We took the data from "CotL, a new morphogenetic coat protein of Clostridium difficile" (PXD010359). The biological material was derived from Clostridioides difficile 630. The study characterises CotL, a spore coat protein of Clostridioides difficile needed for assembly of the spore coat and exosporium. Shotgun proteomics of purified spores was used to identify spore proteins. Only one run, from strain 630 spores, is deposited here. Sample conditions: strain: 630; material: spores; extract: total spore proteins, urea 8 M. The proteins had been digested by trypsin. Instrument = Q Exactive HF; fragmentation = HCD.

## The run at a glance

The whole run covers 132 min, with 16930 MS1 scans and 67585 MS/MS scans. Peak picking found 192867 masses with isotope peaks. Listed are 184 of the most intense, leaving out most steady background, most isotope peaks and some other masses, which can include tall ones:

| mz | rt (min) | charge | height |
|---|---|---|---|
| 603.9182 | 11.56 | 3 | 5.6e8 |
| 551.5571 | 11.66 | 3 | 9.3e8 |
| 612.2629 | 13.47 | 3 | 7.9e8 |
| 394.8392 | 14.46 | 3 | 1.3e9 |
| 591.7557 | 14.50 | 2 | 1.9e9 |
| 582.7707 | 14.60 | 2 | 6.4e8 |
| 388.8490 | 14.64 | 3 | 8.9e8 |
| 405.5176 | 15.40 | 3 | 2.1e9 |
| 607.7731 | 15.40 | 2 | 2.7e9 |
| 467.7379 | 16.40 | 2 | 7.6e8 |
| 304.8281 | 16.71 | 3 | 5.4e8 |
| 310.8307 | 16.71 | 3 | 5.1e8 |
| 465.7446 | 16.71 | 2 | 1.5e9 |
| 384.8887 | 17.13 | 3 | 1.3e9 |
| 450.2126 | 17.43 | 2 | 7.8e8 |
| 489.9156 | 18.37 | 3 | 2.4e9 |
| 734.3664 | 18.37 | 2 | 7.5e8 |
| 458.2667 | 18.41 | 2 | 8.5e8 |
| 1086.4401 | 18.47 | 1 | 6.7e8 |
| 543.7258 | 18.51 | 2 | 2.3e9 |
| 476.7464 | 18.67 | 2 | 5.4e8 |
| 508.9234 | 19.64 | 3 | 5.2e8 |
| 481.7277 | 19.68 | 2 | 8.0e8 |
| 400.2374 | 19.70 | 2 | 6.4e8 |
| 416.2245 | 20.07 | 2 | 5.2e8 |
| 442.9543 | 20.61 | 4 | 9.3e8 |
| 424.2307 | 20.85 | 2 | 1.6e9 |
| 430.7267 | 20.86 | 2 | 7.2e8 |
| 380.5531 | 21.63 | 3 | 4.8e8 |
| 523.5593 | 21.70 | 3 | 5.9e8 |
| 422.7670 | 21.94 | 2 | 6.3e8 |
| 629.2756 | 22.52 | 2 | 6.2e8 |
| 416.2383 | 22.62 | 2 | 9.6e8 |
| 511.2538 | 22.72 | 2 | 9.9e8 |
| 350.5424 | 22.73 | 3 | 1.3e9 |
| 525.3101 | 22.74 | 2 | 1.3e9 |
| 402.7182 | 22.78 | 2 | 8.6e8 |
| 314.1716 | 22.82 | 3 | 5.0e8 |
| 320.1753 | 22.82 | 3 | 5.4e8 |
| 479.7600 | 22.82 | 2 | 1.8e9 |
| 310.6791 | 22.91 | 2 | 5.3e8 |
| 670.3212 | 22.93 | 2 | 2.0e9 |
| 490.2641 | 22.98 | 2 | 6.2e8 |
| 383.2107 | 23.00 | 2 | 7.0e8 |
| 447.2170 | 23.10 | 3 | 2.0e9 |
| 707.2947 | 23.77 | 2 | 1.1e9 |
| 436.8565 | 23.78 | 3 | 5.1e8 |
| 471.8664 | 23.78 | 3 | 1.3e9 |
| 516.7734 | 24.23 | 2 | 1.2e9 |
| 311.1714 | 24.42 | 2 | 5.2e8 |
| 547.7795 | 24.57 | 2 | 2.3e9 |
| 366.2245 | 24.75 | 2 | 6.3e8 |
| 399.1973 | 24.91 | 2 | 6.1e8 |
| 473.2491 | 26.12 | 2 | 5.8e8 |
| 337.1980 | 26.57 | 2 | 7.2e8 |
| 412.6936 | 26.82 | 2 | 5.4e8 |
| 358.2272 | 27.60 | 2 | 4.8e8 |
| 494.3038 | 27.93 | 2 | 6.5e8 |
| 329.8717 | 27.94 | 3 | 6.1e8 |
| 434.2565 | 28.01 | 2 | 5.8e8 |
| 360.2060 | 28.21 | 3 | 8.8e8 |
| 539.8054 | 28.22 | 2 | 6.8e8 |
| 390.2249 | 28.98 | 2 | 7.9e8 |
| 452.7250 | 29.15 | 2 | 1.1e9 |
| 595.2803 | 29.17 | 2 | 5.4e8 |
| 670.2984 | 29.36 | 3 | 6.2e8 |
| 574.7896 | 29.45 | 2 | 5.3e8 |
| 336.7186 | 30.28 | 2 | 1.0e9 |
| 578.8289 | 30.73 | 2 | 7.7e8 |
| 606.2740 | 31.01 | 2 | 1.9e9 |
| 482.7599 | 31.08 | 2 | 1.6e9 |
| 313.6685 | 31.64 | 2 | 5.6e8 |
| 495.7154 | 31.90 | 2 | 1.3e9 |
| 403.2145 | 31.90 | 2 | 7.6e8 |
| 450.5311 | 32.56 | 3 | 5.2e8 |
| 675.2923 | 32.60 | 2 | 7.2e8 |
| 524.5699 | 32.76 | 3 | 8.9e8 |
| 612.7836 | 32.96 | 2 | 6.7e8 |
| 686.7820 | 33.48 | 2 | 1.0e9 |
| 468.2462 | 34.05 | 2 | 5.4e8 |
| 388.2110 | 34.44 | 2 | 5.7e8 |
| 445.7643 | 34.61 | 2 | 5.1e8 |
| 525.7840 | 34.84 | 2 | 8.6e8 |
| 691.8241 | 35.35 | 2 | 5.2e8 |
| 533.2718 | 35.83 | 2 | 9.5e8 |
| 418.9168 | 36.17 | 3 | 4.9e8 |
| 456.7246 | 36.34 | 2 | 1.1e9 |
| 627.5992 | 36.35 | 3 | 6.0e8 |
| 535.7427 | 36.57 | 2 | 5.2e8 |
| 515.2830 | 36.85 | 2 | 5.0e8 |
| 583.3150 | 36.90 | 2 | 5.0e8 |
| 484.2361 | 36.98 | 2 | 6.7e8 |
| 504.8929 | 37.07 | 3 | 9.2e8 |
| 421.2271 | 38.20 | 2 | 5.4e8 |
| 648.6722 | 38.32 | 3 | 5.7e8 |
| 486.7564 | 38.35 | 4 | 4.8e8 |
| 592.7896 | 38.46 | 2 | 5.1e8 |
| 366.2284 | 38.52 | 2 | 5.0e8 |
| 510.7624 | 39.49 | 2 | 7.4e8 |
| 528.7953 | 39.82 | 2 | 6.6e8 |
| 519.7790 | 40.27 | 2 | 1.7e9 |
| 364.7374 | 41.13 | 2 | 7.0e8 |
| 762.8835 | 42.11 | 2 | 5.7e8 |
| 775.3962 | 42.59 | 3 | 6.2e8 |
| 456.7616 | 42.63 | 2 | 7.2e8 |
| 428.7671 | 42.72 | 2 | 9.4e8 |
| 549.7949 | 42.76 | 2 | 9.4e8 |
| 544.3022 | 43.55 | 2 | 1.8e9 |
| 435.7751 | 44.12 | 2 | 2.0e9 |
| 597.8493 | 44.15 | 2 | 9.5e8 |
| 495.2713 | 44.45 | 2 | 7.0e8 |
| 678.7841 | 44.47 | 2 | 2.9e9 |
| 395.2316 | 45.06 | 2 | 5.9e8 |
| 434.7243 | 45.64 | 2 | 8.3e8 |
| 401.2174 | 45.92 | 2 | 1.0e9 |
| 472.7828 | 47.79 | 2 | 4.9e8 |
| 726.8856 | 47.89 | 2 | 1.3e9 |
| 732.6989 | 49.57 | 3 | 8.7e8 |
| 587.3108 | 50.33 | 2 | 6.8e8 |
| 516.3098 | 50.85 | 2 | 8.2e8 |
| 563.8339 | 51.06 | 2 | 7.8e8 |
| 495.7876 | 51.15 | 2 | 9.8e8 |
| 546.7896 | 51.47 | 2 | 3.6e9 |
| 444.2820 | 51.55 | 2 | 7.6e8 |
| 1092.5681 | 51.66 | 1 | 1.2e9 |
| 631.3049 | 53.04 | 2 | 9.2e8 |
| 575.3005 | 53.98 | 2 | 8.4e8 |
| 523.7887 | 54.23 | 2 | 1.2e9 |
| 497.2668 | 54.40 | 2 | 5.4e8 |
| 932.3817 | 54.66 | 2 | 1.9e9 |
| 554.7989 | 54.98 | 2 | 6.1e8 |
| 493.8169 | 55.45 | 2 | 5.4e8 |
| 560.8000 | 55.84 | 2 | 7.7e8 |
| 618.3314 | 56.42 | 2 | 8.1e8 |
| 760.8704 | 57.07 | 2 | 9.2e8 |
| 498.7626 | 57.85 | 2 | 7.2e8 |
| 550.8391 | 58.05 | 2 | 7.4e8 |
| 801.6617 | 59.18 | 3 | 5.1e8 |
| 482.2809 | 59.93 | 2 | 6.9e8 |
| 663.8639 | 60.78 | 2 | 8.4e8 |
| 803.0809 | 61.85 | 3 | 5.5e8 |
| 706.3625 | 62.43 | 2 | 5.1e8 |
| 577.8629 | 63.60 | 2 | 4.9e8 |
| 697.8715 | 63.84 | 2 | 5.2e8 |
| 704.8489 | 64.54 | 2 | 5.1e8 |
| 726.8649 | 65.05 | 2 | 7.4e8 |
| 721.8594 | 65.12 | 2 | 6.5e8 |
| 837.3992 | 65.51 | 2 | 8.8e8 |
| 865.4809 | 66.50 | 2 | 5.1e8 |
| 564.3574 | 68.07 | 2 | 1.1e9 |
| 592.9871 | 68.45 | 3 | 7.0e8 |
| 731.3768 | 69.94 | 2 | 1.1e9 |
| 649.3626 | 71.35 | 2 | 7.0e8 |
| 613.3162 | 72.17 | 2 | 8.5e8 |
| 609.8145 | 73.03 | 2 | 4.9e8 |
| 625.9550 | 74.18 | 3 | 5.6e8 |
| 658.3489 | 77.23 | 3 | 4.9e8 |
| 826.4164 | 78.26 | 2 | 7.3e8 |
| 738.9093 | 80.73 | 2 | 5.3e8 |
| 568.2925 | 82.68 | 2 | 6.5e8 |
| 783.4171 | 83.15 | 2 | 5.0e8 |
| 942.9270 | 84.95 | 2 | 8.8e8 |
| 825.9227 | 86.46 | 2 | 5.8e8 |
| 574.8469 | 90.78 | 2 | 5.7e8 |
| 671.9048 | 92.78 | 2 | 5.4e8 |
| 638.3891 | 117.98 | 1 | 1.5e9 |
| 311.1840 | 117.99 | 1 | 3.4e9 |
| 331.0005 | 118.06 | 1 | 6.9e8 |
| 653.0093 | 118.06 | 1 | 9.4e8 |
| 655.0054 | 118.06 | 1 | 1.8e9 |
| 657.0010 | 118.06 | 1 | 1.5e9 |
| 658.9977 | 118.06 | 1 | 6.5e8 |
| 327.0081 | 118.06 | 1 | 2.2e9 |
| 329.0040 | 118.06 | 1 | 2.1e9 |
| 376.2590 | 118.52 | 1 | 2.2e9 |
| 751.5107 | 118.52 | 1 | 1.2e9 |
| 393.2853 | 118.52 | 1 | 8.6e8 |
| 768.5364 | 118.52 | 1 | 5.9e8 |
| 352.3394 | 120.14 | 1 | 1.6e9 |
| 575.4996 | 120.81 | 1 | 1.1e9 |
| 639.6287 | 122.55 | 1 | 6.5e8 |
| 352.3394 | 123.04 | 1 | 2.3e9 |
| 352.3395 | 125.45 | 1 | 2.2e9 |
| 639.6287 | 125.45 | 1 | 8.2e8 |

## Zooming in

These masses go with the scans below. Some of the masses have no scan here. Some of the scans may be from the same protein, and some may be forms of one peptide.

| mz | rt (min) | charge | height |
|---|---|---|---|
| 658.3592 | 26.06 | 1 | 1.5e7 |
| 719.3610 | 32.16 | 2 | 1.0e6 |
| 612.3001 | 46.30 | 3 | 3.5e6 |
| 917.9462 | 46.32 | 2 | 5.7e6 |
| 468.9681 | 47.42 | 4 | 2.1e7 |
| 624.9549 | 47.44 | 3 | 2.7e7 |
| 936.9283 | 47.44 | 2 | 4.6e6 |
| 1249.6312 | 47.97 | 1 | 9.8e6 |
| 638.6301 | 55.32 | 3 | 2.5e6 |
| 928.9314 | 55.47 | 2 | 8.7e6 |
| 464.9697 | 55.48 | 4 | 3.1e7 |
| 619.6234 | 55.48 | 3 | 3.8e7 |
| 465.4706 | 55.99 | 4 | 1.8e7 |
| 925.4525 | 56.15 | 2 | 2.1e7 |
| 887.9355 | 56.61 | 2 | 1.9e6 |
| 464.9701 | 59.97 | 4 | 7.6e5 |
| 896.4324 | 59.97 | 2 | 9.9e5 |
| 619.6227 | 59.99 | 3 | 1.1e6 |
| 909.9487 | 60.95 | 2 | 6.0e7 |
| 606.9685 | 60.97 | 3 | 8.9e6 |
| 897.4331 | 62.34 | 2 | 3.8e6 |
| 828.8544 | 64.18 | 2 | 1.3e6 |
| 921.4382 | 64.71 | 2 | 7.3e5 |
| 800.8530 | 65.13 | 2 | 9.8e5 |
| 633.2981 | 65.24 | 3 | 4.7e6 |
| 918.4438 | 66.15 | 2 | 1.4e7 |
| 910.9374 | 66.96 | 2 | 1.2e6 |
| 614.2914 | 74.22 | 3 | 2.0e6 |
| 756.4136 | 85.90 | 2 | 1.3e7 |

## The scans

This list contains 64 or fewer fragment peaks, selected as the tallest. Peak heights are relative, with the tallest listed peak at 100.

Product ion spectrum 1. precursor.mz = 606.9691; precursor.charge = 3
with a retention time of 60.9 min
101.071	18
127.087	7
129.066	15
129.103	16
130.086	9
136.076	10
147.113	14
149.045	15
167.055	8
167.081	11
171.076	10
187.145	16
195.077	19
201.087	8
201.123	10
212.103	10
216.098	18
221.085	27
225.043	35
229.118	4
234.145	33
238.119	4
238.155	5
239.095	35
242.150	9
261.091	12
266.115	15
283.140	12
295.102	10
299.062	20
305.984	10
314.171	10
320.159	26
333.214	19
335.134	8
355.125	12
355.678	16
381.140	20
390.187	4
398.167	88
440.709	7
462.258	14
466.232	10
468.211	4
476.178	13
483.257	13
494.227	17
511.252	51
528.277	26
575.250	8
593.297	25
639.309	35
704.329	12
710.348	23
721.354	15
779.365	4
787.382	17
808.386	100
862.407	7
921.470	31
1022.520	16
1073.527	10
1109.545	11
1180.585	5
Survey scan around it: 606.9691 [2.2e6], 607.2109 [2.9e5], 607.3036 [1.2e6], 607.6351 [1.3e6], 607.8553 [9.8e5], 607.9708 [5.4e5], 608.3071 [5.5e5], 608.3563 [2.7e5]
Rank 1: [+26.0157]-QGADLQASTISQMEVSK - 85%
Peak annotations: 101.071 imm(Q), 127.087 a1, 129.066 internal GA, 129.103 y1-H2O, 130.086 y1-NH3, 147.113 y1, 195.077 b2-NH3, 201.123 internal IS, 212.103 b2, 216.098 internal SQ, 229.118 internal DL, 234.145 y2, 242.150 internal LQ, 261.091 internal ME, 266.115 b3-NH3, 283.140 b3, 333.214 y3, 381.140 b4-NH3, 398.167 b4, 462.258 y4, 476.178 internal SQME, 483.257 a5, 494.227 b5-NH3, 511.252 b5, 593.297 y5, 639.309 b6, 704.329 y6-NH3, 710.348 b7, 721.354 y6, 779.365 b8-H2O, 808.386 y7, 921.470 y8, 1022.520 y9, 1109.545 y10, 1180.585 y11

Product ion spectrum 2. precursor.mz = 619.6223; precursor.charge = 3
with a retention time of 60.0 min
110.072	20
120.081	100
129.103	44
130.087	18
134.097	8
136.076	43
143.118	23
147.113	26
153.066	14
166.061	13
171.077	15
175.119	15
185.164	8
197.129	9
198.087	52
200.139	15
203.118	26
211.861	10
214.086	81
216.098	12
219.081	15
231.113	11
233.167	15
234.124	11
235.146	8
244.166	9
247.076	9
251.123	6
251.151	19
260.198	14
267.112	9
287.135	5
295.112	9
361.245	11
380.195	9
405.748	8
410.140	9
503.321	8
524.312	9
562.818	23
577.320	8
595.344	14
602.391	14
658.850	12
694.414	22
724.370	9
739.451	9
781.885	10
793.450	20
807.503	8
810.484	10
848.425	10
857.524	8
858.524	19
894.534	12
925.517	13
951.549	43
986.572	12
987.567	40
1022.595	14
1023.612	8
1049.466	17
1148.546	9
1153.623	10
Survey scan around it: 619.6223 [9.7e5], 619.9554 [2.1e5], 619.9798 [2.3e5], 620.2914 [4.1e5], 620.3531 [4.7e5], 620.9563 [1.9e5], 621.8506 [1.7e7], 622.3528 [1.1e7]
Rank 1: FM[+15.9949]DMYDLDAHVDKIK - 99%
Peak annotations: 110.072 imm(H), 120.081 imm(F), 129.103 y1-H2O, 130.087 y1-NH3, 136.076 imm(Y), 147.113 y1, 231.113 b2-CH4SO, 260.198 y2, 295.112 b2, 405.748 y7++, 410.140 b3, 503.321 y4, 577.320 y10++, 602.391 y5, 658.850 y11++, 724.370 y12++, 739.451 y6, 781.885 y13++, 810.484 y7, 925.517 y8, 1153.623 y10
Likely interfering peptide: GSAAGSIVAYTLK (2+, m/z 619.34): 216.098 b3, 287.135 b4, 361.245 y3, 524.312 y4, 595.344 y5, 694.414 y6, 807.503 y7, 894.534 y8, 951.549 y9, 1022.595 y10

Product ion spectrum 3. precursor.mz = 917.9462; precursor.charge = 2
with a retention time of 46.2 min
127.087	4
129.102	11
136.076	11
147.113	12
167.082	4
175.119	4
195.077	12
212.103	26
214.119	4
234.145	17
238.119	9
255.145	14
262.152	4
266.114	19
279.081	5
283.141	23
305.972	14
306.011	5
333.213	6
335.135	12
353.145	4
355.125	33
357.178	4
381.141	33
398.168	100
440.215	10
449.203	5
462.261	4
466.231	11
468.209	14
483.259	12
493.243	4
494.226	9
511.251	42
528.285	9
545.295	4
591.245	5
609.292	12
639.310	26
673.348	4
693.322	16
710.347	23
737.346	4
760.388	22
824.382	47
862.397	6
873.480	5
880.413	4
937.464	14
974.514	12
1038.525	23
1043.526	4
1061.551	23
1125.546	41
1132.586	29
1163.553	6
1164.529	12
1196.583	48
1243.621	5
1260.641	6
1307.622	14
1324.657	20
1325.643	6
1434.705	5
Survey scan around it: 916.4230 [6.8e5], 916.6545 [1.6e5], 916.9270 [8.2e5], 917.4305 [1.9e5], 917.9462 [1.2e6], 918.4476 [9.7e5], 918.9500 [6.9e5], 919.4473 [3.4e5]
Against scan 1, the neutral mass is about 15.99 Da heavier. Shared peaks include that scan's b4, b5, b6, b7, y1, y2, y3 and y4. Shifted by that mass: scan 1's y5 to 609.292, y6 to 737.346, y7 to 824.382, y8 to 937.464, y10 to 1125.546.
Rank 1: [+26.0157]-QGADLQASTISQM[+15.9949]EVSK - 85%
Peak annotations: 127.087 a1, 129.102 y1-H2O, 147.113 y1, 195.077 b2-NH3, 212.103 b2, 234.145 y2, 255.145 a3, 266.114 b3-NH3, 283.141 b3, 333.213 y3, 357.178 internal DLQ, 381.141 b4-NH3, 398.168 b4, 462.261 y4, 483.259 a5, 493.243 b5-H2O, 494.226 b5-NH3, 511.251 b5, 545.295 y5-CH4SO, 609.292 y5, 639.310 b6, 673.348 y6-CH4SO, 693.322 b7-NH3, 710.347 b7, 737.346 y6, 760.388 y7-CH4SO, 824.382 y7, 880.413 b9-H2O, 937.464 y8, 974.514 y9-CH4SO, 1061.551 y10-CH4SO, 1125.546 y10, 1132.586 y11-CH4SO, 1196.583 y11, 1260.641 y12-CH4SO, 1307.622 y12-NH3

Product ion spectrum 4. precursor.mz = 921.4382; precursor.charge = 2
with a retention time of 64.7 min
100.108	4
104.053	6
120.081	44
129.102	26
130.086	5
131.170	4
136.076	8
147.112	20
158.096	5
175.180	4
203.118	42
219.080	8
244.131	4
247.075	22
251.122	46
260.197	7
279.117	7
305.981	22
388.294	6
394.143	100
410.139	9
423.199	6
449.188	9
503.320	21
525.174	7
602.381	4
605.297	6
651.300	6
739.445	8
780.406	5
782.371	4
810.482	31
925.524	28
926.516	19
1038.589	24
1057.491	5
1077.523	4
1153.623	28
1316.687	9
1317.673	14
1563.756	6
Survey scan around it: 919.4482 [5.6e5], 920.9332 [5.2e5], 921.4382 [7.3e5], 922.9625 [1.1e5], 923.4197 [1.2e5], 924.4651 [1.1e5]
Rank 1: FMDMYDLDAHVDKIK via the M+1 peak - 99%
Peak annotations: 104.053 imm(M), 120.081 imm(F), 129.102 y1-H2O, 130.086 y1-NH3, 136.076 imm(Y), 147.112 y1, 219.080 internal MD-CO, 244.131 internal DK, 247.075 internal MD, 251.122 a2, 260.197 y2, 279.117 b2, 388.294 y3, 394.143 b3, 410.139 internal DMY, 423.199 internal DAHV, 503.320 y4, 602.381 y5, 739.445 y6, 810.482 y7, 925.524 y8, 1038.589 y9, 1153.623 y10, 1316.687 y11

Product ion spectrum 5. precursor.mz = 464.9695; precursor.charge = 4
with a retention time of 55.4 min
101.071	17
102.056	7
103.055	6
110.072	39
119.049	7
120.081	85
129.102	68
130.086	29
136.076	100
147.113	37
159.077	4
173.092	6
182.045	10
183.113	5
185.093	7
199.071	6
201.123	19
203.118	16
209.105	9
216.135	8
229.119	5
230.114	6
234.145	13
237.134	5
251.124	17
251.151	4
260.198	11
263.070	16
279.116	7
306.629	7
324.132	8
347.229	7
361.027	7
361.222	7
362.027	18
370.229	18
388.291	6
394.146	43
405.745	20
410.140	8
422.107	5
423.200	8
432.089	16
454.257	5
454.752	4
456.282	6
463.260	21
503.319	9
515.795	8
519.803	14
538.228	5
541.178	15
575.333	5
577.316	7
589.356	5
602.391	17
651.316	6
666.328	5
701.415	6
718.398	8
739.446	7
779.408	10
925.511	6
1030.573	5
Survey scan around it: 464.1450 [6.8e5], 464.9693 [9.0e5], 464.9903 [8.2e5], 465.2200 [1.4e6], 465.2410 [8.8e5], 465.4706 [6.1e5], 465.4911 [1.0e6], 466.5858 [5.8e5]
Same neutral mass as scan 2, in a different charge state, but 5 min earlier. A modification may sit on another residue here, which would move the fragments between the two sites. Recurring here: scan 2's y1, y2, y4, y5, y6, y7++, y8 and y10++.
Rank 1: FMDM[+15.9949]YDLDAHVDKIK - 85% / FM[+15.9949]DMYDLDAHVDKIK - 15%
Positional isomers that this scan does not fully resolve.
Peak annotations for the leading candidate: 110.072 imm(H), 120.081 imm(F), 129.102 y1-H2O, 130.086 y1-NH3, 136.076 imm(Y), 147.113 y1, 201.123 internal DL-CO, 209.105 internal AH, 229.119 internal DL, 237.134 internal HV, 251.124 a2, 260.198 y2, 263.070 internal DM[+15.9949], 279.116 b2, 324.132 internal DAH, 361.222 y6-H2O++, 370.229 y6++, 388.291 y3, 394.146 b3, 405.745 y7++, 423.200 internal DAHV, 454.257 y8-H2O++, 454.752 y8-NH3++, 456.282 internal VDKI, 463.260 y8++, 503.319 y4, 519.803 y9++, 541.178 b4, 577.316 y10++, 602.391 y5, 739.446 y6, 925.511 y8

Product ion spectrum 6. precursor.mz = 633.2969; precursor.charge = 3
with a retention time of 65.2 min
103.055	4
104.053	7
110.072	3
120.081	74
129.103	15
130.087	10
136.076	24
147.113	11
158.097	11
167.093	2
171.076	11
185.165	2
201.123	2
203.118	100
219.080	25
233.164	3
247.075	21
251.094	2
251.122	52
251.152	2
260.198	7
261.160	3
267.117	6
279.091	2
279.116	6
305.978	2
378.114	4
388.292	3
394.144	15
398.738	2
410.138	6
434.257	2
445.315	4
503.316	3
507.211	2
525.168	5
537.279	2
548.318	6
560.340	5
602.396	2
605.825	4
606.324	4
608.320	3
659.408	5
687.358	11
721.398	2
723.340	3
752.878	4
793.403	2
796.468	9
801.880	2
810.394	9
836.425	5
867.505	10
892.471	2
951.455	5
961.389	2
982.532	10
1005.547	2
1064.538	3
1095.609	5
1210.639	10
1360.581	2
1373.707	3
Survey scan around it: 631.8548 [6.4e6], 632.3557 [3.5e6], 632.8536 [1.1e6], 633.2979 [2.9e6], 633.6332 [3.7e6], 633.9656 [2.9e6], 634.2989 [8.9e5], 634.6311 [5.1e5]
Relative to scan 5, this peptide measures about 41.02 Da heavier. The peaks in common include that scan's b2, b3, y1 and y2.
Rank 1: FMDMYDLDAHVDK[+57.0215]IK - 65% / FMDMYDLDAHVD[+57.0215]KIK - 5%
Positional isomers that this scan does not fully resolve.
Peak annotations for the leading candidate: 104.053 imm(M), 110.072 imm(H), 120.081 imm(F), 129.103 y1-H2O, 130.087 y1-NH3, 136.076 imm(Y), 147.113 y1, 219.080 internal MD-CO, 247.075 internal MD, 251.122 a2, 260.198 y2, 279.116 b2, 378.114 internal MDM, 394.144 b3, 398.738 y6++, 410.138 internal DMY, 434.257 y7++, 445.315 y3, 507.211 internal YDLD, 525.168 internal DMYD, 537.279 internal HVDK[+57.0215], 560.340 y4, 605.825 y10++, 606.324 y10++ 13C, 659.408 y5, 687.358 y11++, 752.878 y12++, 796.468 y6, 801.880 y13-NH3++, 810.394 y13++, 867.505 y7, 982.532 y8, 1095.609 y9, 1210.639 y10, 1373.707 y11

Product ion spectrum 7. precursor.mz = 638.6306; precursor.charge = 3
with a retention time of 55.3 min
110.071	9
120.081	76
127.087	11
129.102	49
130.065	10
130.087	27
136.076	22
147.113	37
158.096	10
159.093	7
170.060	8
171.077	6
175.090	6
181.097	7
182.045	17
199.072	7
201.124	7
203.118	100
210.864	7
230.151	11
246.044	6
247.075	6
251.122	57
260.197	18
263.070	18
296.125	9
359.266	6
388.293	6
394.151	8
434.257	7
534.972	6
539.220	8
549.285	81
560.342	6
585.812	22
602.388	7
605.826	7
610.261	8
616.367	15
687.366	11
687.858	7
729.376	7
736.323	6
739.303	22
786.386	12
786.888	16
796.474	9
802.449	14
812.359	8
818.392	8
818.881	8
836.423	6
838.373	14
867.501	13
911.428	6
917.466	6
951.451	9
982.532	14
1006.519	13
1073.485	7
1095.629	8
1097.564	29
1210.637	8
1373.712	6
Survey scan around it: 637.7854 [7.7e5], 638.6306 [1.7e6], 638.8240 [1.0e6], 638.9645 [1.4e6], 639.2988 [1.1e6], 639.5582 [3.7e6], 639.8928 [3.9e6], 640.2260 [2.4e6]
Compared with scan 5, this peptide measures about 57.02 Da heavier. Recurring here: scan 5's y1, y2, y3 and y5. Moved by the same mass, divided by the ion's charge: scan 5's y6 to 796.474, y7++ to 434.257, y8 to 982.532, y10++ to 605.826.
Rank 1: FMDM[+15.9949]YDLDAH[+57.0215]VDKIK - 65%
Peak annotations: 110.071 imm(H), 120.081 imm(F), 129.102 y1-H2O, 130.087 y1-NH3, 136.076 imm(Y), 147.113 y1, 251.122 a2, 260.197 y2, 388.293 y3, 434.257 y7++, 539.220 internal M[+15.9949]YDL, 602.388 y5, 605.826 y10++, 687.366 y11++, 786.386 y13-CH4SO++, 786.888 y13-CH4SO++ 13C, 796.474 y6, 818.392 y13++, 867.501 y7, 982.532 y8, 1095.629 y9, 1210.637 y10, 1373.712 y11

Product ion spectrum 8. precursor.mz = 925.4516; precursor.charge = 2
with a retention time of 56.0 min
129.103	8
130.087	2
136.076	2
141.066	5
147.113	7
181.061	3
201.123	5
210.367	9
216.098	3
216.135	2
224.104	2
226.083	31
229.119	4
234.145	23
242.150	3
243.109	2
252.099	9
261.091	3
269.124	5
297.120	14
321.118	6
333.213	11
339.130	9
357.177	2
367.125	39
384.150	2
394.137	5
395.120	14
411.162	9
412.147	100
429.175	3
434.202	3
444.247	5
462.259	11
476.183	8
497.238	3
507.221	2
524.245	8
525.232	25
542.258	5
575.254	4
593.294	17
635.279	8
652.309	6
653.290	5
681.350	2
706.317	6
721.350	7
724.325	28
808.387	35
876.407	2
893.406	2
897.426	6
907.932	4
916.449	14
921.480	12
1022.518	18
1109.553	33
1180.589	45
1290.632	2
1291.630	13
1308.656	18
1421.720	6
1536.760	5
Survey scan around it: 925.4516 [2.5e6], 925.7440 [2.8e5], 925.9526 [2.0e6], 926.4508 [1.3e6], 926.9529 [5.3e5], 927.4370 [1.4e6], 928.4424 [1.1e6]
Rank 1: not identified

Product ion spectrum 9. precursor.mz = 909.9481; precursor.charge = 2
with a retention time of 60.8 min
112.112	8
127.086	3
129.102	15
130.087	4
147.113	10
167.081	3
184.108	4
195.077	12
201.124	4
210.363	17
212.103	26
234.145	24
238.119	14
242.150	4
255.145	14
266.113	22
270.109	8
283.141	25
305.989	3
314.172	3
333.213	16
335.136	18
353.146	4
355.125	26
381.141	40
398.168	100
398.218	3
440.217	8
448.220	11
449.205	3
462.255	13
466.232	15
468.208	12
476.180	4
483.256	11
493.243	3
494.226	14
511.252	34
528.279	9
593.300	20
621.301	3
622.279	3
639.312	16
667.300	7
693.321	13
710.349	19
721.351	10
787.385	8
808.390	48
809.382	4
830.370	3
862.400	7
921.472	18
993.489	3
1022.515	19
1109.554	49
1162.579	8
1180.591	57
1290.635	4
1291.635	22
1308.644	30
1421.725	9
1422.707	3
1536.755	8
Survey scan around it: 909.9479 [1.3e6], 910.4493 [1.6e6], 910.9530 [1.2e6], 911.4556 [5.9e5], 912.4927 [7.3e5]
Rank 1: [+26.0157]-QGADLQASTISQMEVSK - 40%
Peak annotations: 127.086 a1, 129.102 y1-H2O, 130.087 y1-NH3, 147.113 y1, 184.108 a2, 195.077 b2-NH3, 201.124 internal IS, 212.103 b2, 234.145 y2, 242.150 internal LQ, 255.145 a3, 266.113 b3-NH3, 283.141 b3, 333.213 y3, 381.141 b4-NH3, 398.168 b4, 462.255 y4, 476.180 internal SQME, 483.256 a5, 493.243 b5-H2O, 494.226 b5-NH3, 511.252 b5, 593.300 y5, 621.301 b6-H2O, 622.279 b6-NH3, 639.312 b6, 693.321 b7-NH3, 710.349 b7, 721.351 y6, 808.390 y7, 921.472 y8, 1022.515 y9, 1109.554 y10, 1162.579 y11-H2O, 1180.591 y11, 1290.635 y12-H2O, 1291.635 y12-NH3, 1308.644 y12, 1421.725 y13, 1536.755 y14

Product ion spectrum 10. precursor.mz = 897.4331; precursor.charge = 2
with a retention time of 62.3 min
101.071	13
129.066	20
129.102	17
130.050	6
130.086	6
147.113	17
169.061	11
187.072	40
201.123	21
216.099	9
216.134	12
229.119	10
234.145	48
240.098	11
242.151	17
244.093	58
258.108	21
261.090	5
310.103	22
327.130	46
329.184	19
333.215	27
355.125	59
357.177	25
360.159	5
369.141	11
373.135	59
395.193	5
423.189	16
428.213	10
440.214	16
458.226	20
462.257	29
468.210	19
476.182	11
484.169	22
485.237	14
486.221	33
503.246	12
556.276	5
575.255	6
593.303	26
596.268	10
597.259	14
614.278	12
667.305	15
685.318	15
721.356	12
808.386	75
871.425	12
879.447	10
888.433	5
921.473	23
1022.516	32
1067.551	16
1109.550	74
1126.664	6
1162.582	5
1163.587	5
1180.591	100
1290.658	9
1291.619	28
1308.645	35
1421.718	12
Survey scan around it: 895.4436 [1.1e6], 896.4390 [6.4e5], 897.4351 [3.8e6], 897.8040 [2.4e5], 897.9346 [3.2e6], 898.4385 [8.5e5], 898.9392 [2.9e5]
Compared with scan 1, this peptide measures about 25.03 Da lighter. The peaks in common include scan 1's y4, y5, y6, y7, y8, y9, y10 and y11. Shifted by that mass: scan 1's b2 to 187.072, b3 to 258.108, b4 to 373.135, b5 to 486.221, b6 to 614.278.
Rank 1: Q[+0.9840]GADLQASTISQMEVSK - 99%
Peak annotations: 101.071 imm(Q), 129.066 internal GA, 129.102 y1-H2O, 130.086 y1-NH3, 147.113 y1, 169.061 b2-H2O, 187.072 b2, 201.123 internal IS, 216.099 internal SQ, 216.134 y2-H2O, 229.119 internal DL, 234.145 y2, 240.098 b3-H2O, 242.151 internal LQ, 244.093 internal GAD, 258.108 b3, 261.090 internal ME, 329.184 internal ISQ, 333.215 y3, 355.125 b4-H2O, 357.177 internal DLQ, 360.159 internal MEV, 373.135 b4, 428.213 internal ADLQ, 458.226 a5, 462.257 y4, 468.210 b5-H2O, 476.182 internal SQME, 486.221 b5, 503.246 y9-NH3++, 593.303 y5, 596.268 b6-H2O, 597.259 b6-NH3, 614.278 b6, 667.305 b7-H2O, 685.318 b7, 721.356 y6, 808.386 y7, 888.433 p-H2O++, 921.473 y8, 1022.516 y9, 1109.550 y10, 1162.582 y11-H2O, 1163.587 y11-H2O 13C, 1180.591 y11, 1291.619 y12-NH3, 1308.645 y12, 1421.718 y13

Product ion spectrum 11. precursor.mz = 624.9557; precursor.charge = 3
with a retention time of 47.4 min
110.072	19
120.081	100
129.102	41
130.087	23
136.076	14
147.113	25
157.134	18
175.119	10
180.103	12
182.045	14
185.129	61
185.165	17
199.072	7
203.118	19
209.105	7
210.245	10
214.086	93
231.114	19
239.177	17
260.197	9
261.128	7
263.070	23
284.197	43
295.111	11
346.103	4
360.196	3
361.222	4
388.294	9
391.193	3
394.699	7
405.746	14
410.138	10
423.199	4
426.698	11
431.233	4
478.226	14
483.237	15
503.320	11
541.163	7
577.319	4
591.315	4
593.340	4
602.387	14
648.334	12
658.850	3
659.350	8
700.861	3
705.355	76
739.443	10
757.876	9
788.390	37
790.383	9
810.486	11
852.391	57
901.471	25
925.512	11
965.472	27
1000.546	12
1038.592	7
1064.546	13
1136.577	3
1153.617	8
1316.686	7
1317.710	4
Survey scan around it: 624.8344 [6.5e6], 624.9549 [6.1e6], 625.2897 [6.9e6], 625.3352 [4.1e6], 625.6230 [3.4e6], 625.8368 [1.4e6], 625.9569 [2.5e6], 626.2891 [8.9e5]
Relative to scan 5, the neutral mass is about 16.00 Da heavier. The peaks in common include that scan's y2, y3, y4, y5, y6, y7++, y8 and y10++. Shifted by that mass: scan 5's b2 to 295.111, b3 to 410.138.
Rank 1: FM[+15.9949]DM[+15.9949]YDLDAHVDKIK - 99%
Peak annotations: 110.072 imm(H), 120.081 imm(F), 129.102 y1-H2O, 130.087 y1-NH3, 136.076 imm(Y), 147.113 y1, 231.114 b2-CH4SO, 260.197 y2, 295.111 b2, 361.222 y6-H2O++, 388.294 y3, 405.746 y7++, 410.138 b3, 423.199 internal DAHV, 503.320 y4, 541.163 internal DM[+15.9949]YD, 577.319 y10++, 602.387 y5, 658.850 y11++, 739.443 y6, 810.486 y7, 925.512 y8, 1038.592 y9, 1153.617 y10, 1316.686 y11
Likely interfering peptide: IAVIM[+15.9949]GGISSER (2+, m/z 624.83): 175.119 y1, 185.129 b2, 284.197 b3, 391.193 y3, 478.226 y4, 648.334 y6, 705.355 y7, 852.391 y8, 965.472 y9, 1064.546 y10

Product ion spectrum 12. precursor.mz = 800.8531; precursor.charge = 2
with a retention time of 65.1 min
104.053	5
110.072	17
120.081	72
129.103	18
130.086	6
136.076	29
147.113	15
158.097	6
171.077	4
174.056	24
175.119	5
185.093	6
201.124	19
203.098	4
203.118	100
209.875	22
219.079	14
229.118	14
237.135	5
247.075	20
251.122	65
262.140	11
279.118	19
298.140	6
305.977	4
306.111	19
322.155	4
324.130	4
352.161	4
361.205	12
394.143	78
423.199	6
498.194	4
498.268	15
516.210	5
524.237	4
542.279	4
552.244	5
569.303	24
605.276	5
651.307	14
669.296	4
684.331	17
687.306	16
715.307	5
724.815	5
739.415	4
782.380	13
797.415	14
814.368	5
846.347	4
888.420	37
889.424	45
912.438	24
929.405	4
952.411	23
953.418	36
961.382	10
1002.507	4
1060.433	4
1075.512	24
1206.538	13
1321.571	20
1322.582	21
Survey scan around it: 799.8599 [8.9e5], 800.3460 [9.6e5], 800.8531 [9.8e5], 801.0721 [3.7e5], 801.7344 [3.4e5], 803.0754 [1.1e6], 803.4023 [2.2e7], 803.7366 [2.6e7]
Rank 1: FMDMYDLDAHVDK via the M+1 peak - 90%
Peak annotations: 104.053 imm(M), 110.072 imm(H), 120.081 imm(F), 129.103 y1-H2O, 130.086 y1-NH3, 136.076 imm(Y), 147.113 y1, 201.124 internal DL-CO, 219.079 internal MD-CO, 229.118 internal DL, 237.135 internal HV, 247.075 internal MD, 251.122 a2, 262.140 y2, 279.118 b2, 324.130 internal DAH, 352.161 internal HVD, 361.205 y3, 394.143 b3, 423.199 internal DAHV, 498.268 y4, 569.303 y5, 684.331 y6, 797.415 y7, 912.438 y8, 1075.512 y9, 1206.538 y10, 1321.571 y11, 1322.582 y11 13C

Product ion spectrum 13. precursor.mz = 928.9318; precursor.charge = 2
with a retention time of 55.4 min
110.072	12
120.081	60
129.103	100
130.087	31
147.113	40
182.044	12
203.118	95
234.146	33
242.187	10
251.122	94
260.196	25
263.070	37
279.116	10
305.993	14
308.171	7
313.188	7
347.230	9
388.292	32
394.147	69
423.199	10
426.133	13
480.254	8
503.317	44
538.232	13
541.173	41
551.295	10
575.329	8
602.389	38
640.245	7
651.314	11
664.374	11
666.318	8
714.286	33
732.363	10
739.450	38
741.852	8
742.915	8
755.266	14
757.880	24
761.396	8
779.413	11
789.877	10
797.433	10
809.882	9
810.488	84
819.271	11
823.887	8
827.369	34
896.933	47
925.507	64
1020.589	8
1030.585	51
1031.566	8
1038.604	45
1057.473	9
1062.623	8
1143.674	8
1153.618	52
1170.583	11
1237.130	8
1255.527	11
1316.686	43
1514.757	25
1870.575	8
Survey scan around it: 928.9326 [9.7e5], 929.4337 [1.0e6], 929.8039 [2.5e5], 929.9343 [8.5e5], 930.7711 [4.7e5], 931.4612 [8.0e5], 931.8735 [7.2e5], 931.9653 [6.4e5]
The same neutral mass as scan 5, in a different charge state and at about the same time. The peaks in common include that scan's b4, y1, y2, y3, y4, y5, y6 and y8.
Rank 1: FMDM[+15.9949]YDLDAHVDKIK - 99%
Peak annotations: 110.072 imm(H), 120.081 imm(F), 129.103 y1-H2O, 130.087 y1-NH3, 147.113 y1, 242.187 y2-H2O, 251.122 a2, 260.196 y2, 263.070 internal DM[+15.9949], 279.116 b2, 308.171 internal AHV, 388.292 y3, 394.147 b3, 423.199 internal DAHV, 426.133 internal DM[+15.9949]Y, 480.254 internal HVDK, 503.317 y4, 541.173 b4, 602.389 y5, 640.245 b5-CH4SO, 732.363 y12++, 739.450 y6, 755.266 b6-CH4SO, 757.880 y13-CH4SO++, 789.877 y13++, 810.488 y7, 819.271 b6, 896.933 p-CH4SO++, 925.507 y8, 1020.589 y9-H2O, 1038.604 y9, 1153.618 y10, 1316.686 y11, 1514.757 y13-CH4SO

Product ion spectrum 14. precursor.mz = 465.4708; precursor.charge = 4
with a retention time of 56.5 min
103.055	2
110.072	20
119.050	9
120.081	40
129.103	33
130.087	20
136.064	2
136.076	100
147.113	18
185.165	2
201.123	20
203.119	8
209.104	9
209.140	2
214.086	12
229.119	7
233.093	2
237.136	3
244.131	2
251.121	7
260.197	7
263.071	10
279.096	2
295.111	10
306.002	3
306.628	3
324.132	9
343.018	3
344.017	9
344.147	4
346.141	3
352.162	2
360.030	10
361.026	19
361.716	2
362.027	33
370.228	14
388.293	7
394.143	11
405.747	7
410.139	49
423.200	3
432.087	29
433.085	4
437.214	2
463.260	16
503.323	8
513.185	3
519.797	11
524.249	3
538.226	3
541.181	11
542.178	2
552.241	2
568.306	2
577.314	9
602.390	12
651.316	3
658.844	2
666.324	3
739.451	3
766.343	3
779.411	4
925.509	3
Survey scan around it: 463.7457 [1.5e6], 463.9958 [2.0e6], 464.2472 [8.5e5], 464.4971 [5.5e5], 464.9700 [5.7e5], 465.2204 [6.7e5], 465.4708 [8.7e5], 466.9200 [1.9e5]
Rank 1: FM[+15.9949]DMYDLDAHVDKIK via the M+2 peak - 85% / FMDM[+15.9949]YDLDAHVDKIK via the M+2 peak - 15%
Positional isomers that this scan does not fully resolve.
Peak annotations for the leading candidate: 110.072 imm(H), 120.081 imm(F), 129.103 y1-H2O, 130.087 y1-NH3, 136.076 imm(Y), 147.113 y1, 201.123 internal DL-CO, 209.104 internal AH, 209.140 internal HV-CO, 229.119 internal DL, 237.136 internal HV, 244.131 internal DK, 260.197 y2, 263.071 internal M[+15.9949]D, 279.096 internal YD, 295.111 b2, 324.132 internal DAH, 344.147 internal DLD, 346.141 b3-CH4SO, 352.162 internal HVD, 361.716 y6-NH3++, 370.228 y6++, 388.293 y3, 405.747 y7++, 410.139 b3, 423.200 internal DAHV, 437.214 internal LDAH, 463.260 y8++, 503.323 y4, 513.185 a4, 519.797 y9++, 541.181 b4, 568.306 y10-H2O++, 577.314 y10++, 602.390 y5, 658.844 y11++, 739.451 y6, 925.509 y8

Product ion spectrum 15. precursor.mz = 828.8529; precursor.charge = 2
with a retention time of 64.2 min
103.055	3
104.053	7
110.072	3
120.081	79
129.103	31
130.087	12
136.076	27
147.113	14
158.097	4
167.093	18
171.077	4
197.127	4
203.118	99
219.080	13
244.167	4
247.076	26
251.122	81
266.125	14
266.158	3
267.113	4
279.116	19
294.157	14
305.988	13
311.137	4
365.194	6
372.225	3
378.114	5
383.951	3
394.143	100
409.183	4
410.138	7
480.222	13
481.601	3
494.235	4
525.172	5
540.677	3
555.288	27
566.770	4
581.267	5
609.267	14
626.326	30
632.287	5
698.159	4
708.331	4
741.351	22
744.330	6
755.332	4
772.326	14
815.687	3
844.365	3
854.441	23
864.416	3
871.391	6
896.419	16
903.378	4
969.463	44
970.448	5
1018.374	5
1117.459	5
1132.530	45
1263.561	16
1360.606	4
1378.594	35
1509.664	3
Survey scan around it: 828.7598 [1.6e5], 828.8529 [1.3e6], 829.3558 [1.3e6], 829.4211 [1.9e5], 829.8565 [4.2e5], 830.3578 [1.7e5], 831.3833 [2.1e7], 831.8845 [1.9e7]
Compared with scan 5, this peptide measures about 200.16 Da lighter. Shared peaks include scan 5's b2, b3 and y1.
Rank 1: FMDMYDLDAH[+57.0215]VDK - 70% / FMDMYDLDAHVD[+57.0215]K - 5%
Positional isomers that this scan does not fully resolve.
Peak annotations for the leading candidate: 104.053 imm(M), 110.072 imm(H), 120.081 imm(F), 129.103 y1-H2O, 130.087 y1-NH3, 136.076 imm(Y), 147.113 y1, 219.080 internal MD-CO, 247.076 internal MD, 251.122 a2, 266.125 internal AH[+57.0215], 279.116 b2, 294.157 internal H[+57.0215]V, 365.194 internal AH[+57.0215]V, 378.114 internal MDM, 394.143 b3, 409.183 internal H[+57.0215]VD, 410.138 internal DMY, 480.222 internal DAH[+57.0215]V, 494.235 internal LDAH[+57.0215], 555.288 y4, 566.770 y9++, 626.326 y5, 632.287 y10++, 741.351 y6, 854.441 y7, 969.463 y8, 1132.530 y9, 1263.561 y10, 1378.594 y11

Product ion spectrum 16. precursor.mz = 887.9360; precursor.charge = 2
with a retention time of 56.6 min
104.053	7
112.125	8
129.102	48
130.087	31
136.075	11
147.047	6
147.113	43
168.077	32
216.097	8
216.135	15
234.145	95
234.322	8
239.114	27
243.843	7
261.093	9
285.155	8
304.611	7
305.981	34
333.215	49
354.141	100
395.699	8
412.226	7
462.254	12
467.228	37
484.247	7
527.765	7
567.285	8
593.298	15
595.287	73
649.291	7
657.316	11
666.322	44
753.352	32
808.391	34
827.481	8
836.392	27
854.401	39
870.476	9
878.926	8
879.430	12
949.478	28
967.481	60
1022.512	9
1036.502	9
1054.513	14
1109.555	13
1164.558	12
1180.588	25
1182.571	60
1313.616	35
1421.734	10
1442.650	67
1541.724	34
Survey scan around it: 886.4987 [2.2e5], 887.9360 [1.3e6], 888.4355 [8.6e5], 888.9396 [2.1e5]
Relative to scan 10, this peptide measures about 18.99 Da lighter. The peaks in common include that scan's y3, y4, y5, y7, y9, y10, y11 and y13. Moved by the same mass: scan 10's b4 to 354.141, b5 to 467.228, b6 to 595.287, b7 to 666.322.
Rank 1: QGAD[-18.0106]LQASTISQMEVSK - 85%
Peak annotations: 104.053 imm(M), 129.102 y1-H2O, 130.087 y1-NH3, 147.113 y1, 168.077 b2-H2O, 216.097 internal SQ, 216.135 y2-H2O, 234.145 y2, 239.114 b3-H2O, 333.215 y3, 354.141 b4, 462.254 y4, 467.228 b5, 567.285 a6, 593.298 y5, 595.287 b6, 649.291 b7-NH3, 666.322 b7, 753.352 b8, 808.391 y7, 836.392 b9-H2O, 854.401 b9, 878.926 p-H2O++, 879.430 p-NH3++, 949.478 b10-H2O, 967.481 b10, 1022.512 y9, 1036.502 b11-H2O, 1054.513 b11, 1109.555 y10, 1164.558 b12-H2O, 1180.588 y11, 1182.571 b12, 1313.616 b13, 1421.734 y13, 1442.650 b14, 1541.724 b15

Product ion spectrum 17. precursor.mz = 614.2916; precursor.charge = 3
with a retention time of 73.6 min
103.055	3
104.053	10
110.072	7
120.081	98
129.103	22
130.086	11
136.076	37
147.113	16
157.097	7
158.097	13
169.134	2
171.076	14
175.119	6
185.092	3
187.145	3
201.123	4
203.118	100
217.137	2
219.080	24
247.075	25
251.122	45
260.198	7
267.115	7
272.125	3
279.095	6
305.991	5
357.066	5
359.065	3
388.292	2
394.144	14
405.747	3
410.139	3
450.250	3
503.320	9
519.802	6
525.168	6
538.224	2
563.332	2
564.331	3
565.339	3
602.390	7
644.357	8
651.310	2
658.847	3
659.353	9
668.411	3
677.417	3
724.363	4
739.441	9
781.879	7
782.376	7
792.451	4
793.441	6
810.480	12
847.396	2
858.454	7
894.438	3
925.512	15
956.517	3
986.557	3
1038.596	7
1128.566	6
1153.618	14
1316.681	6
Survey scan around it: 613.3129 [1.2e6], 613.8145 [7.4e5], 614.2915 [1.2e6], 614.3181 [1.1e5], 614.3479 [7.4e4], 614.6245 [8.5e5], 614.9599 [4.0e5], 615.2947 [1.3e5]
Compared with scan 2, the neutral mass is about 15.99 Da lighter. Recurring here: that scan's y6, y7, y7++, y8, y10, y11++, y12++ and y13++. Shifted by that mass: scan 2's b3 to 394.144.
Rank 1: FMDMYDLDAHVDKIK - 99%
Peak annotations: 104.053 imm(M), 110.072 imm(H), 120.081 imm(F), 129.103 y1-H2O, 130.086 y1-NH3, 136.076 imm(Y), 147.113 y1, 219.080 internal MD-CO, 247.075 internal MD, 251.122 a2, 260.198 y2, 388.292 y3, 394.144 b3, 405.747 y7++, 410.139 internal DMY, 503.320 y4, 519.802 y9++, 525.168 internal DMYD, 602.390 y5, 658.847 y11++, 724.363 y12++, 739.441 y6, 781.879 y13++, 782.376 y13++ 13C, 810.480 y7, 847.396 y14++, 925.512 y8, 1038.596 y9, 1153.618 y10, 1316.681 y11

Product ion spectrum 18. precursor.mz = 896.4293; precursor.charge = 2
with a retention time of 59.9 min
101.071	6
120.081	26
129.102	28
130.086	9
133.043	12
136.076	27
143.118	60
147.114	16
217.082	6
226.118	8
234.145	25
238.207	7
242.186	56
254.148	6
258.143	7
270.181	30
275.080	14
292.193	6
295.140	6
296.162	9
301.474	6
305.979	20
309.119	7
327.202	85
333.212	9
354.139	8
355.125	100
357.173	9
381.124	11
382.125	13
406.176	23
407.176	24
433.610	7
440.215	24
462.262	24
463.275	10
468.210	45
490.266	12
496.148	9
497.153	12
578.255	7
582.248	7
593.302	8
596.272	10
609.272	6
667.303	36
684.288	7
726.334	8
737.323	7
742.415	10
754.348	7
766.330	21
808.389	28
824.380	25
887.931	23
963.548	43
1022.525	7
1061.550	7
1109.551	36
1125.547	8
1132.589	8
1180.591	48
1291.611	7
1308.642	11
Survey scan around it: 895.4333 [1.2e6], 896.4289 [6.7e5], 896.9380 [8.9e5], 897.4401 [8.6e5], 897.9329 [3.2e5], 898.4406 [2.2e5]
Relative to scan 3, this peptide measures about 43.03 Da lighter. Recurring here: that scan's y1, y2, y3, y4, y7 and y10. Moved by the same mass: that scan's b4 to 355.125, b5 to 468.210, b6 to 596.272, b7 to 667.303.
Rank 1: [-17.0265]-QGADLQASTISQM[+15.9949]EVSK - 99%
Peak annotations: 101.071 imm(Q), 129.102 y1-H2O, 130.086 y1-NH3, 147.114 y1, 234.145 y2, 333.212 y3, 355.125 b4, 440.215 a5, 462.262 y4, 468.210 b5, 578.255 b6-H2O, 596.272 b6, 667.303 b7, 737.323 b8-NH3, 754.348 b8, 824.380 y7, 1061.550 y10-CH4SO, 1125.547 y10, 1132.589 y11-CH4SO

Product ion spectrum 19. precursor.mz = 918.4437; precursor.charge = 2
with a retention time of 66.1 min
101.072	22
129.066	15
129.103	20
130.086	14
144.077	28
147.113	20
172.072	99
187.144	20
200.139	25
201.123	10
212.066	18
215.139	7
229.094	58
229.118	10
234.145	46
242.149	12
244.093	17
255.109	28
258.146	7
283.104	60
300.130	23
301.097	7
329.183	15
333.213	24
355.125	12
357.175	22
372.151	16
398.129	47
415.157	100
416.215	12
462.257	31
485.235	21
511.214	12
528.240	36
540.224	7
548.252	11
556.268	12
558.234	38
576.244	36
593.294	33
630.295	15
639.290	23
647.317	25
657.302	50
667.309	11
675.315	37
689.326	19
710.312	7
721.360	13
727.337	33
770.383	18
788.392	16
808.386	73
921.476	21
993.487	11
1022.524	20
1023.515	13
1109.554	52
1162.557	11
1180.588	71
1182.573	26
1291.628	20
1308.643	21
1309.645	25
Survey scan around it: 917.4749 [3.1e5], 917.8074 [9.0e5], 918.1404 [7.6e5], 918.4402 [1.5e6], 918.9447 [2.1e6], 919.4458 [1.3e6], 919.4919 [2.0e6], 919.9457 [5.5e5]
Against scan 1, this peptide measures about 16.99 Da heavier. Recurring here: that scan's y4, y5, y6, y7, y8, y9, y10 and y11. Moved by the same mass: scan 1's b2 to 229.094, b3 to 300.130, b4 to 415.157, b5 to 528.240, b7 to 727.337.
Rank 1: [+43.0058]-QGADLQASTISQMEVSK - 85%
Peak annotations: 101.072 imm(Q), 129.066 internal GA, 129.103 y1-H2O, 130.086 y1-NH3, 144.077 a1, 147.113 y1, 172.072 b1, 187.144 internal TI-CO, 201.123 internal IS, 212.066 b2-NH3, 215.139 internal TI, 229.094 b2, 229.118 internal DL, 234.145 y2, 242.149 internal LQ, 244.093 internal GAD, 283.104 b3-NH3, 300.130 b3, 329.183 internal ISQ, 333.213 y3, 357.175 internal DLQ, 398.129 b4-NH3, 415.157 b4, 462.257 y4, 511.214 b5-NH3, 528.240 b5, 593.294 y5, 710.312 b7-NH3, 721.360 y6, 727.337 b7, 808.386 y7, 921.476 y8, 1022.524 y9, 1109.554 y10, 1180.588 y11, 1291.628 y12-NH3, 1308.643 y12, 1309.645 y12 13C

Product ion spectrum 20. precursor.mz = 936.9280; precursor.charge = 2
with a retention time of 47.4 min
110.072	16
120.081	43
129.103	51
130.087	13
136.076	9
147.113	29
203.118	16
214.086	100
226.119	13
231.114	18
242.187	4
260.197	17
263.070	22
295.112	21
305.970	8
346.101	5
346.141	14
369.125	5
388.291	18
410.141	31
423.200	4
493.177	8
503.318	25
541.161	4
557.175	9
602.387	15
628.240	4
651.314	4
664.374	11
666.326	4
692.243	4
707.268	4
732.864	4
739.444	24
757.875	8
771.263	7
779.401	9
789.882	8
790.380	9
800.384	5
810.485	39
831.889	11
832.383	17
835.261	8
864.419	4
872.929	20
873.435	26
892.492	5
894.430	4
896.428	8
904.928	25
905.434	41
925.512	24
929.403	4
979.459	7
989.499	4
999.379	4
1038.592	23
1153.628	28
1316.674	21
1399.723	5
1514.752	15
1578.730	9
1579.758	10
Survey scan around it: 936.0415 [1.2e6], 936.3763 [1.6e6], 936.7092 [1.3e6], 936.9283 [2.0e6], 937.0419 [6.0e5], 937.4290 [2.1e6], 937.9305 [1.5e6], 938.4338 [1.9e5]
Same neutral mass as scan 11, at another charge and at about the same time. The peaks in common include scan 11's y4, y5, y6, y7, y8, y9, y10 and y11.
Rank 1: FM[+15.9949]DM[+15.9949]YDLDAHVDKIK - 99%
Peak annotations: 110.072 imm(H), 120.081 imm(F), 129.103 y1-H2O, 130.087 y1-NH3, 136.076 imm(Y), 147.113 y1, 231.114 b2-CH4SO, 242.187 y2-H2O, 260.197 y2, 263.070 internal M[+15.9949]D, 295.112 b2, 346.141 b3-CH4SO, 388.291 y3, 410.141 b3, 423.200 internal DAHV, 493.177 b4-CH4SO, 503.318 y4, 541.161 internal DM[+15.9949]YD, 557.175 b4, 602.387 y5, 739.444 y6, 757.875 y13-CH4SO++, 771.263 b6-CH4SO, 789.882 y13++, 790.380 y13++ 13C, 810.485 y7, 835.261 b6, 904.928 p-CH4SO++, 905.434 p-CH4SO++ 13C, 925.512 y8, 999.379 b8-CH4SO, 1038.592 y9, 1153.628 y10, 1316.674 y11, 1399.723 y12-CH4SO, 1514.752 y13-CH4SO, 1578.730 y13

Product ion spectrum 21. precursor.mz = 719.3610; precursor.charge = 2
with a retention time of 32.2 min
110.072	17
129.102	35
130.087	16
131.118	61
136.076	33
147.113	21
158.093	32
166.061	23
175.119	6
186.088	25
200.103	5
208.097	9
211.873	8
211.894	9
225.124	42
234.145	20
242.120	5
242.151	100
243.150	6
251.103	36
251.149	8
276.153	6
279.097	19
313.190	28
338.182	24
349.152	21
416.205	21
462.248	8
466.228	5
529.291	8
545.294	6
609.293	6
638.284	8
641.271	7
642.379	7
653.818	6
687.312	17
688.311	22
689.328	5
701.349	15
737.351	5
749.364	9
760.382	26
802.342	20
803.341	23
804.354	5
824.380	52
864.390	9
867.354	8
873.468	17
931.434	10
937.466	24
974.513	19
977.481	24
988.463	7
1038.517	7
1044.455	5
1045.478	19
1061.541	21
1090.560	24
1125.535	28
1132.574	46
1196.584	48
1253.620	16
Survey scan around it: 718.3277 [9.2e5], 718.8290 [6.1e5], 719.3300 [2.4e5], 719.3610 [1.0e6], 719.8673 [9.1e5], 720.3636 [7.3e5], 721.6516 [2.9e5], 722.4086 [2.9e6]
Relative to scan 18, the neutral mass is about 354.14 Da lighter. The peaks in common include scan 18's y1, y2, y7 and y10.
Rank 1: LQASTISQM[+15.9949]EVSK - 90%
Peak annotations: 129.102 y1-H2O, 130.087 y1-NH3, 147.113 y1, 225.124 b2-NH3, 234.145 y2, 242.151 b2, 313.190 b3, 545.294 y5-CH4SO, 609.293 y5, 653.818 y12-H2O++, 737.351 y6, 760.382 y7-CH4SO, 824.380 y7, 873.468 y8-CH4SO, 937.466 y8, 974.513 y9-CH4SO, 1038.517 y9, 1061.541 y10-CH4SO, 1125.535 y10, 1196.584 y11

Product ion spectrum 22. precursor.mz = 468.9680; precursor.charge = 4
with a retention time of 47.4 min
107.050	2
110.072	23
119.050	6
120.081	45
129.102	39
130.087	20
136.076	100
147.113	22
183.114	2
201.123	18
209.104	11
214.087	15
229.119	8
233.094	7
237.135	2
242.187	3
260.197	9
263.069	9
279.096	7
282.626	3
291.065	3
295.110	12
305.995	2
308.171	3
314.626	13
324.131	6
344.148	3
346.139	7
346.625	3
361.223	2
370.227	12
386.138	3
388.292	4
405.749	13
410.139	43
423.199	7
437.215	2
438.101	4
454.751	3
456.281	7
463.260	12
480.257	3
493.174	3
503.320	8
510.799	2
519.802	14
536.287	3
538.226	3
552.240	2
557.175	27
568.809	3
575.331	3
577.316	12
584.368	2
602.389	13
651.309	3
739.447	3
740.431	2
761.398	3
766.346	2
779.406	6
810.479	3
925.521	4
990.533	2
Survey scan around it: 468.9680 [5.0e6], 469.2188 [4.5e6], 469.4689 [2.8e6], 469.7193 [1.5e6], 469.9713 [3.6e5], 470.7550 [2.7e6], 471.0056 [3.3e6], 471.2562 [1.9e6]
The same neutral mass as scan 20, in a different charge state and at about the same time. Shared peaks include that scan's b4, y1, y2, y3, y4, y5, y6 and y7.
Rank 1: FM[+15.9949]DM[+15.9949]YDLDAHVDKIK - 99%
Peak annotations: 110.072 imm(H), 120.081 imm(F), 129.102 y1-H2O, 130.087 y1-NH3, 136.076 imm(Y), 147.113 y1, 201.123 internal DL-CO, 209.104 internal AH, 229.119 internal DL, 237.135 internal HV, 242.187 y2-H2O, 260.197 y2, 263.069 internal M[+15.9949]D, 279.096 internal YD, 295.110 b2, 308.171 internal AHV, 324.131 internal DAH, 344.148 internal DLD, 346.139 b3-CH4SO, 361.223 y6-H2O++, 370.227 y6++, 388.292 y3, 405.749 y7++, 410.139 b3, 423.199 internal DAHV, 437.215 internal LDAH, 454.751 y8-NH3++, 456.281 internal VDKI, 463.260 y8++, 480.257 internal HVDK, 493.174 b4-CH4SO, 503.320 y4, 510.799 y9-H2O++, 519.802 y9++, 557.175 b4, 577.316 y10++, 602.389 y5, 739.447 y6, 810.479 y7

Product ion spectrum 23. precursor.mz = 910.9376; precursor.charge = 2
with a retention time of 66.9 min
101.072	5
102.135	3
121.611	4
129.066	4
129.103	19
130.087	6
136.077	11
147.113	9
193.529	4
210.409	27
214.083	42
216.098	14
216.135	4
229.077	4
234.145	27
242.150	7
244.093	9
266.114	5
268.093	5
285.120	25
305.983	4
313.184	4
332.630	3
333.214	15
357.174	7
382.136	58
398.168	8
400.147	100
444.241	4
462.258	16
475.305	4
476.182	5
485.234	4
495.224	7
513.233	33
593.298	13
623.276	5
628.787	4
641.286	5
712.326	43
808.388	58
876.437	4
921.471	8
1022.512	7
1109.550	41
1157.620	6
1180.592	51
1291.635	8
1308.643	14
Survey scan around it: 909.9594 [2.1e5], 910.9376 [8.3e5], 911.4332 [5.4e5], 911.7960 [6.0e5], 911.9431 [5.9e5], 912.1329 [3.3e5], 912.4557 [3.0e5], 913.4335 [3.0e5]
Relative to scan 1, the neutral mass is about 1.98 Da heavier. Shared peaks include scan 1's y3, y4, y5, y7, y8, y9, y10 and y11. Moved by the same mass: that scan's b2 to 214.083, b3 to 285.120, b4 to 400.147, b5 to 513.233, b6 to 641.286.
Rank 1: [+27.9949]-QGADLQASTISQMEVSK - 85%
Peak annotations: 101.072 imm(Q), 129.066 a1, 129.103 y1-H2O, 130.087 y1-NH3, 147.113 y1, 214.083 b2, 216.098 internal SQ, 216.135 y2-H2O, 234.145 y2, 242.150 internal LQ, 244.093 internal GAD, 268.093 b3-NH3, 285.120 b3, 333.214 y3, 357.174 internal DLQ, 382.136 b4-H2O, 400.147 b4, 444.241 y4-H2O, 462.258 y4, 476.182 internal SQME, 485.234 a5, 495.224 b5-H2O, 513.233 b5, 593.298 y5, 623.276 b6-H2O, 641.286 b6, 712.326 b7, 808.388 y7, 921.471 y8, 1022.512 y9, 1109.550 y10, 1180.592 y11, 1291.635 y12-NH3, 1308.643 y12

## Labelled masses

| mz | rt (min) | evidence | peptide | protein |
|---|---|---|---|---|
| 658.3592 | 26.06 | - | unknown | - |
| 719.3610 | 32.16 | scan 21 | LQASTISQM[+15.9949]EVSK | Aminotransferase (Q181R8) |
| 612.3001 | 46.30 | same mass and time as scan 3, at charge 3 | [+26.0157]-QGADLQASTISQM[+15.9949]EVSK | Aminotransferase (Q181R8) |
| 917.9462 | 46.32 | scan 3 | [+26.0157]-QGADLQASTISQM[+15.9949]EVSK | Aminotransferase (Q181R8) |
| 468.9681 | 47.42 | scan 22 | FM[+15.9949]DM[+15.9949]YDLDAHVDKIK | Aminotransferase (Q181R8) |
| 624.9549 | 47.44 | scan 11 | FM[+15.9949]DM[+15.9949]YDLDAHVDKIK | Aminotransferase (Q181R8) |
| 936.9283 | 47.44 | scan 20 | FM[+15.9949]DM[+15.9949]YDLDAHVDKIK | Aminotransferase (Q181R8) |
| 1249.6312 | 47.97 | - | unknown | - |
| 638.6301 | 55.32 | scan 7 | FMDM[+15.9949]YDLDAH[+57.0215]VDKIK (uncertain) | Aminotransferase (Q181R8), if the peptide is right |
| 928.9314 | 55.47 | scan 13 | FMDM[+15.9949]YDLDAHVDKIK | Aminotransferase (Q181R8) |
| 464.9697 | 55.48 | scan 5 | FMDM[+15.9949]YDLDAHVDKIK (site uncertain) | Aminotransferase (Q181R8) |
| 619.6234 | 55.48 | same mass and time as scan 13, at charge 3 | FMDM[+15.9949]YDLDAHVDKIK | Aminotransferase (Q181R8) |
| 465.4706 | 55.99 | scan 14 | FM[+15.9949]DMYDLDAHVDKIK via the M+2 peak (site uncertain) | Aminotransferase (Q181R8) |
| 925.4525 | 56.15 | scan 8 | unknown | - |
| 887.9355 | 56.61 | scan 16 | QGAD[-18.0106]LQASTISQMEVSK | Aminotransferase (Q181R8) |
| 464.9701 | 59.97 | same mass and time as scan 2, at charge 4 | FM[+15.9949]DMYDLDAHVDKIK | Aminotransferase (Q181R8) |
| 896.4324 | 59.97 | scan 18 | [-17.0265]-QGADLQASTISQM[+15.9949]EVSK | Aminotransferase (Q181R8) |
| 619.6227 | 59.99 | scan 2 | FM[+15.9949]DMYDLDAHVDKIK | Aminotransferase (Q181R8) |
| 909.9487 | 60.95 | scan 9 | [+26.0157]-QGADLQASTISQMEVSK (only a guess) | Aminotransferase (Q181R8), if the peptide is right |
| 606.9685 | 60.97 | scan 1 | [+26.0157]-QGADLQASTISQMEVSK | Aminotransferase (Q181R8) |
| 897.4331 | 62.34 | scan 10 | Q[+0.9840]GADLQASTISQMEVSK | Aminotransferase (Q181R8) |
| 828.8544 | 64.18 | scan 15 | FMDMYDLDAH[+57.0215]VDK (uncertain) | Aminotransferase (Q181R8), if the peptide is right |
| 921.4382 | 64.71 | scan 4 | FMDMYDLDAHVDKIK via the M+1 peak | Aminotransferase (Q181R8) |
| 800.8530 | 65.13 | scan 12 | FMDMYDLDAHVDK via the M+1 peak | Aminotransferase (Q181R8) |
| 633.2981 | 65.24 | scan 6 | FMDMYDLDAHVDK[+57.0215]IK (uncertain) | Aminotransferase (Q181R8), if the peptide is right |
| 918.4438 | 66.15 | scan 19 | [+43.0058]-QGADLQASTISQMEVSK | Aminotransferase (Q181R8) |
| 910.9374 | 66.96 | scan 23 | [+27.9949]-QGADLQASTISQMEVSK | Aminotransferase (Q181R8) |
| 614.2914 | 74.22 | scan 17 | FMDMYDLDAHVDKIK | Aminotransferase (Q181R8) |
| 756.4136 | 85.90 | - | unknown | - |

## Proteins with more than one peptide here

- Scans 1, 2, 3, 4, 5, 10, 11, 12, 13, 14, 16, 17, 18, 19, 20, 21, 22 and 23: 4 peptides of Aminotransferase (CD630_36640, Q181R8). These scans cover residues 263-294 of its 398 residues. Scans 6, 7, 9 and 15 may belong here too.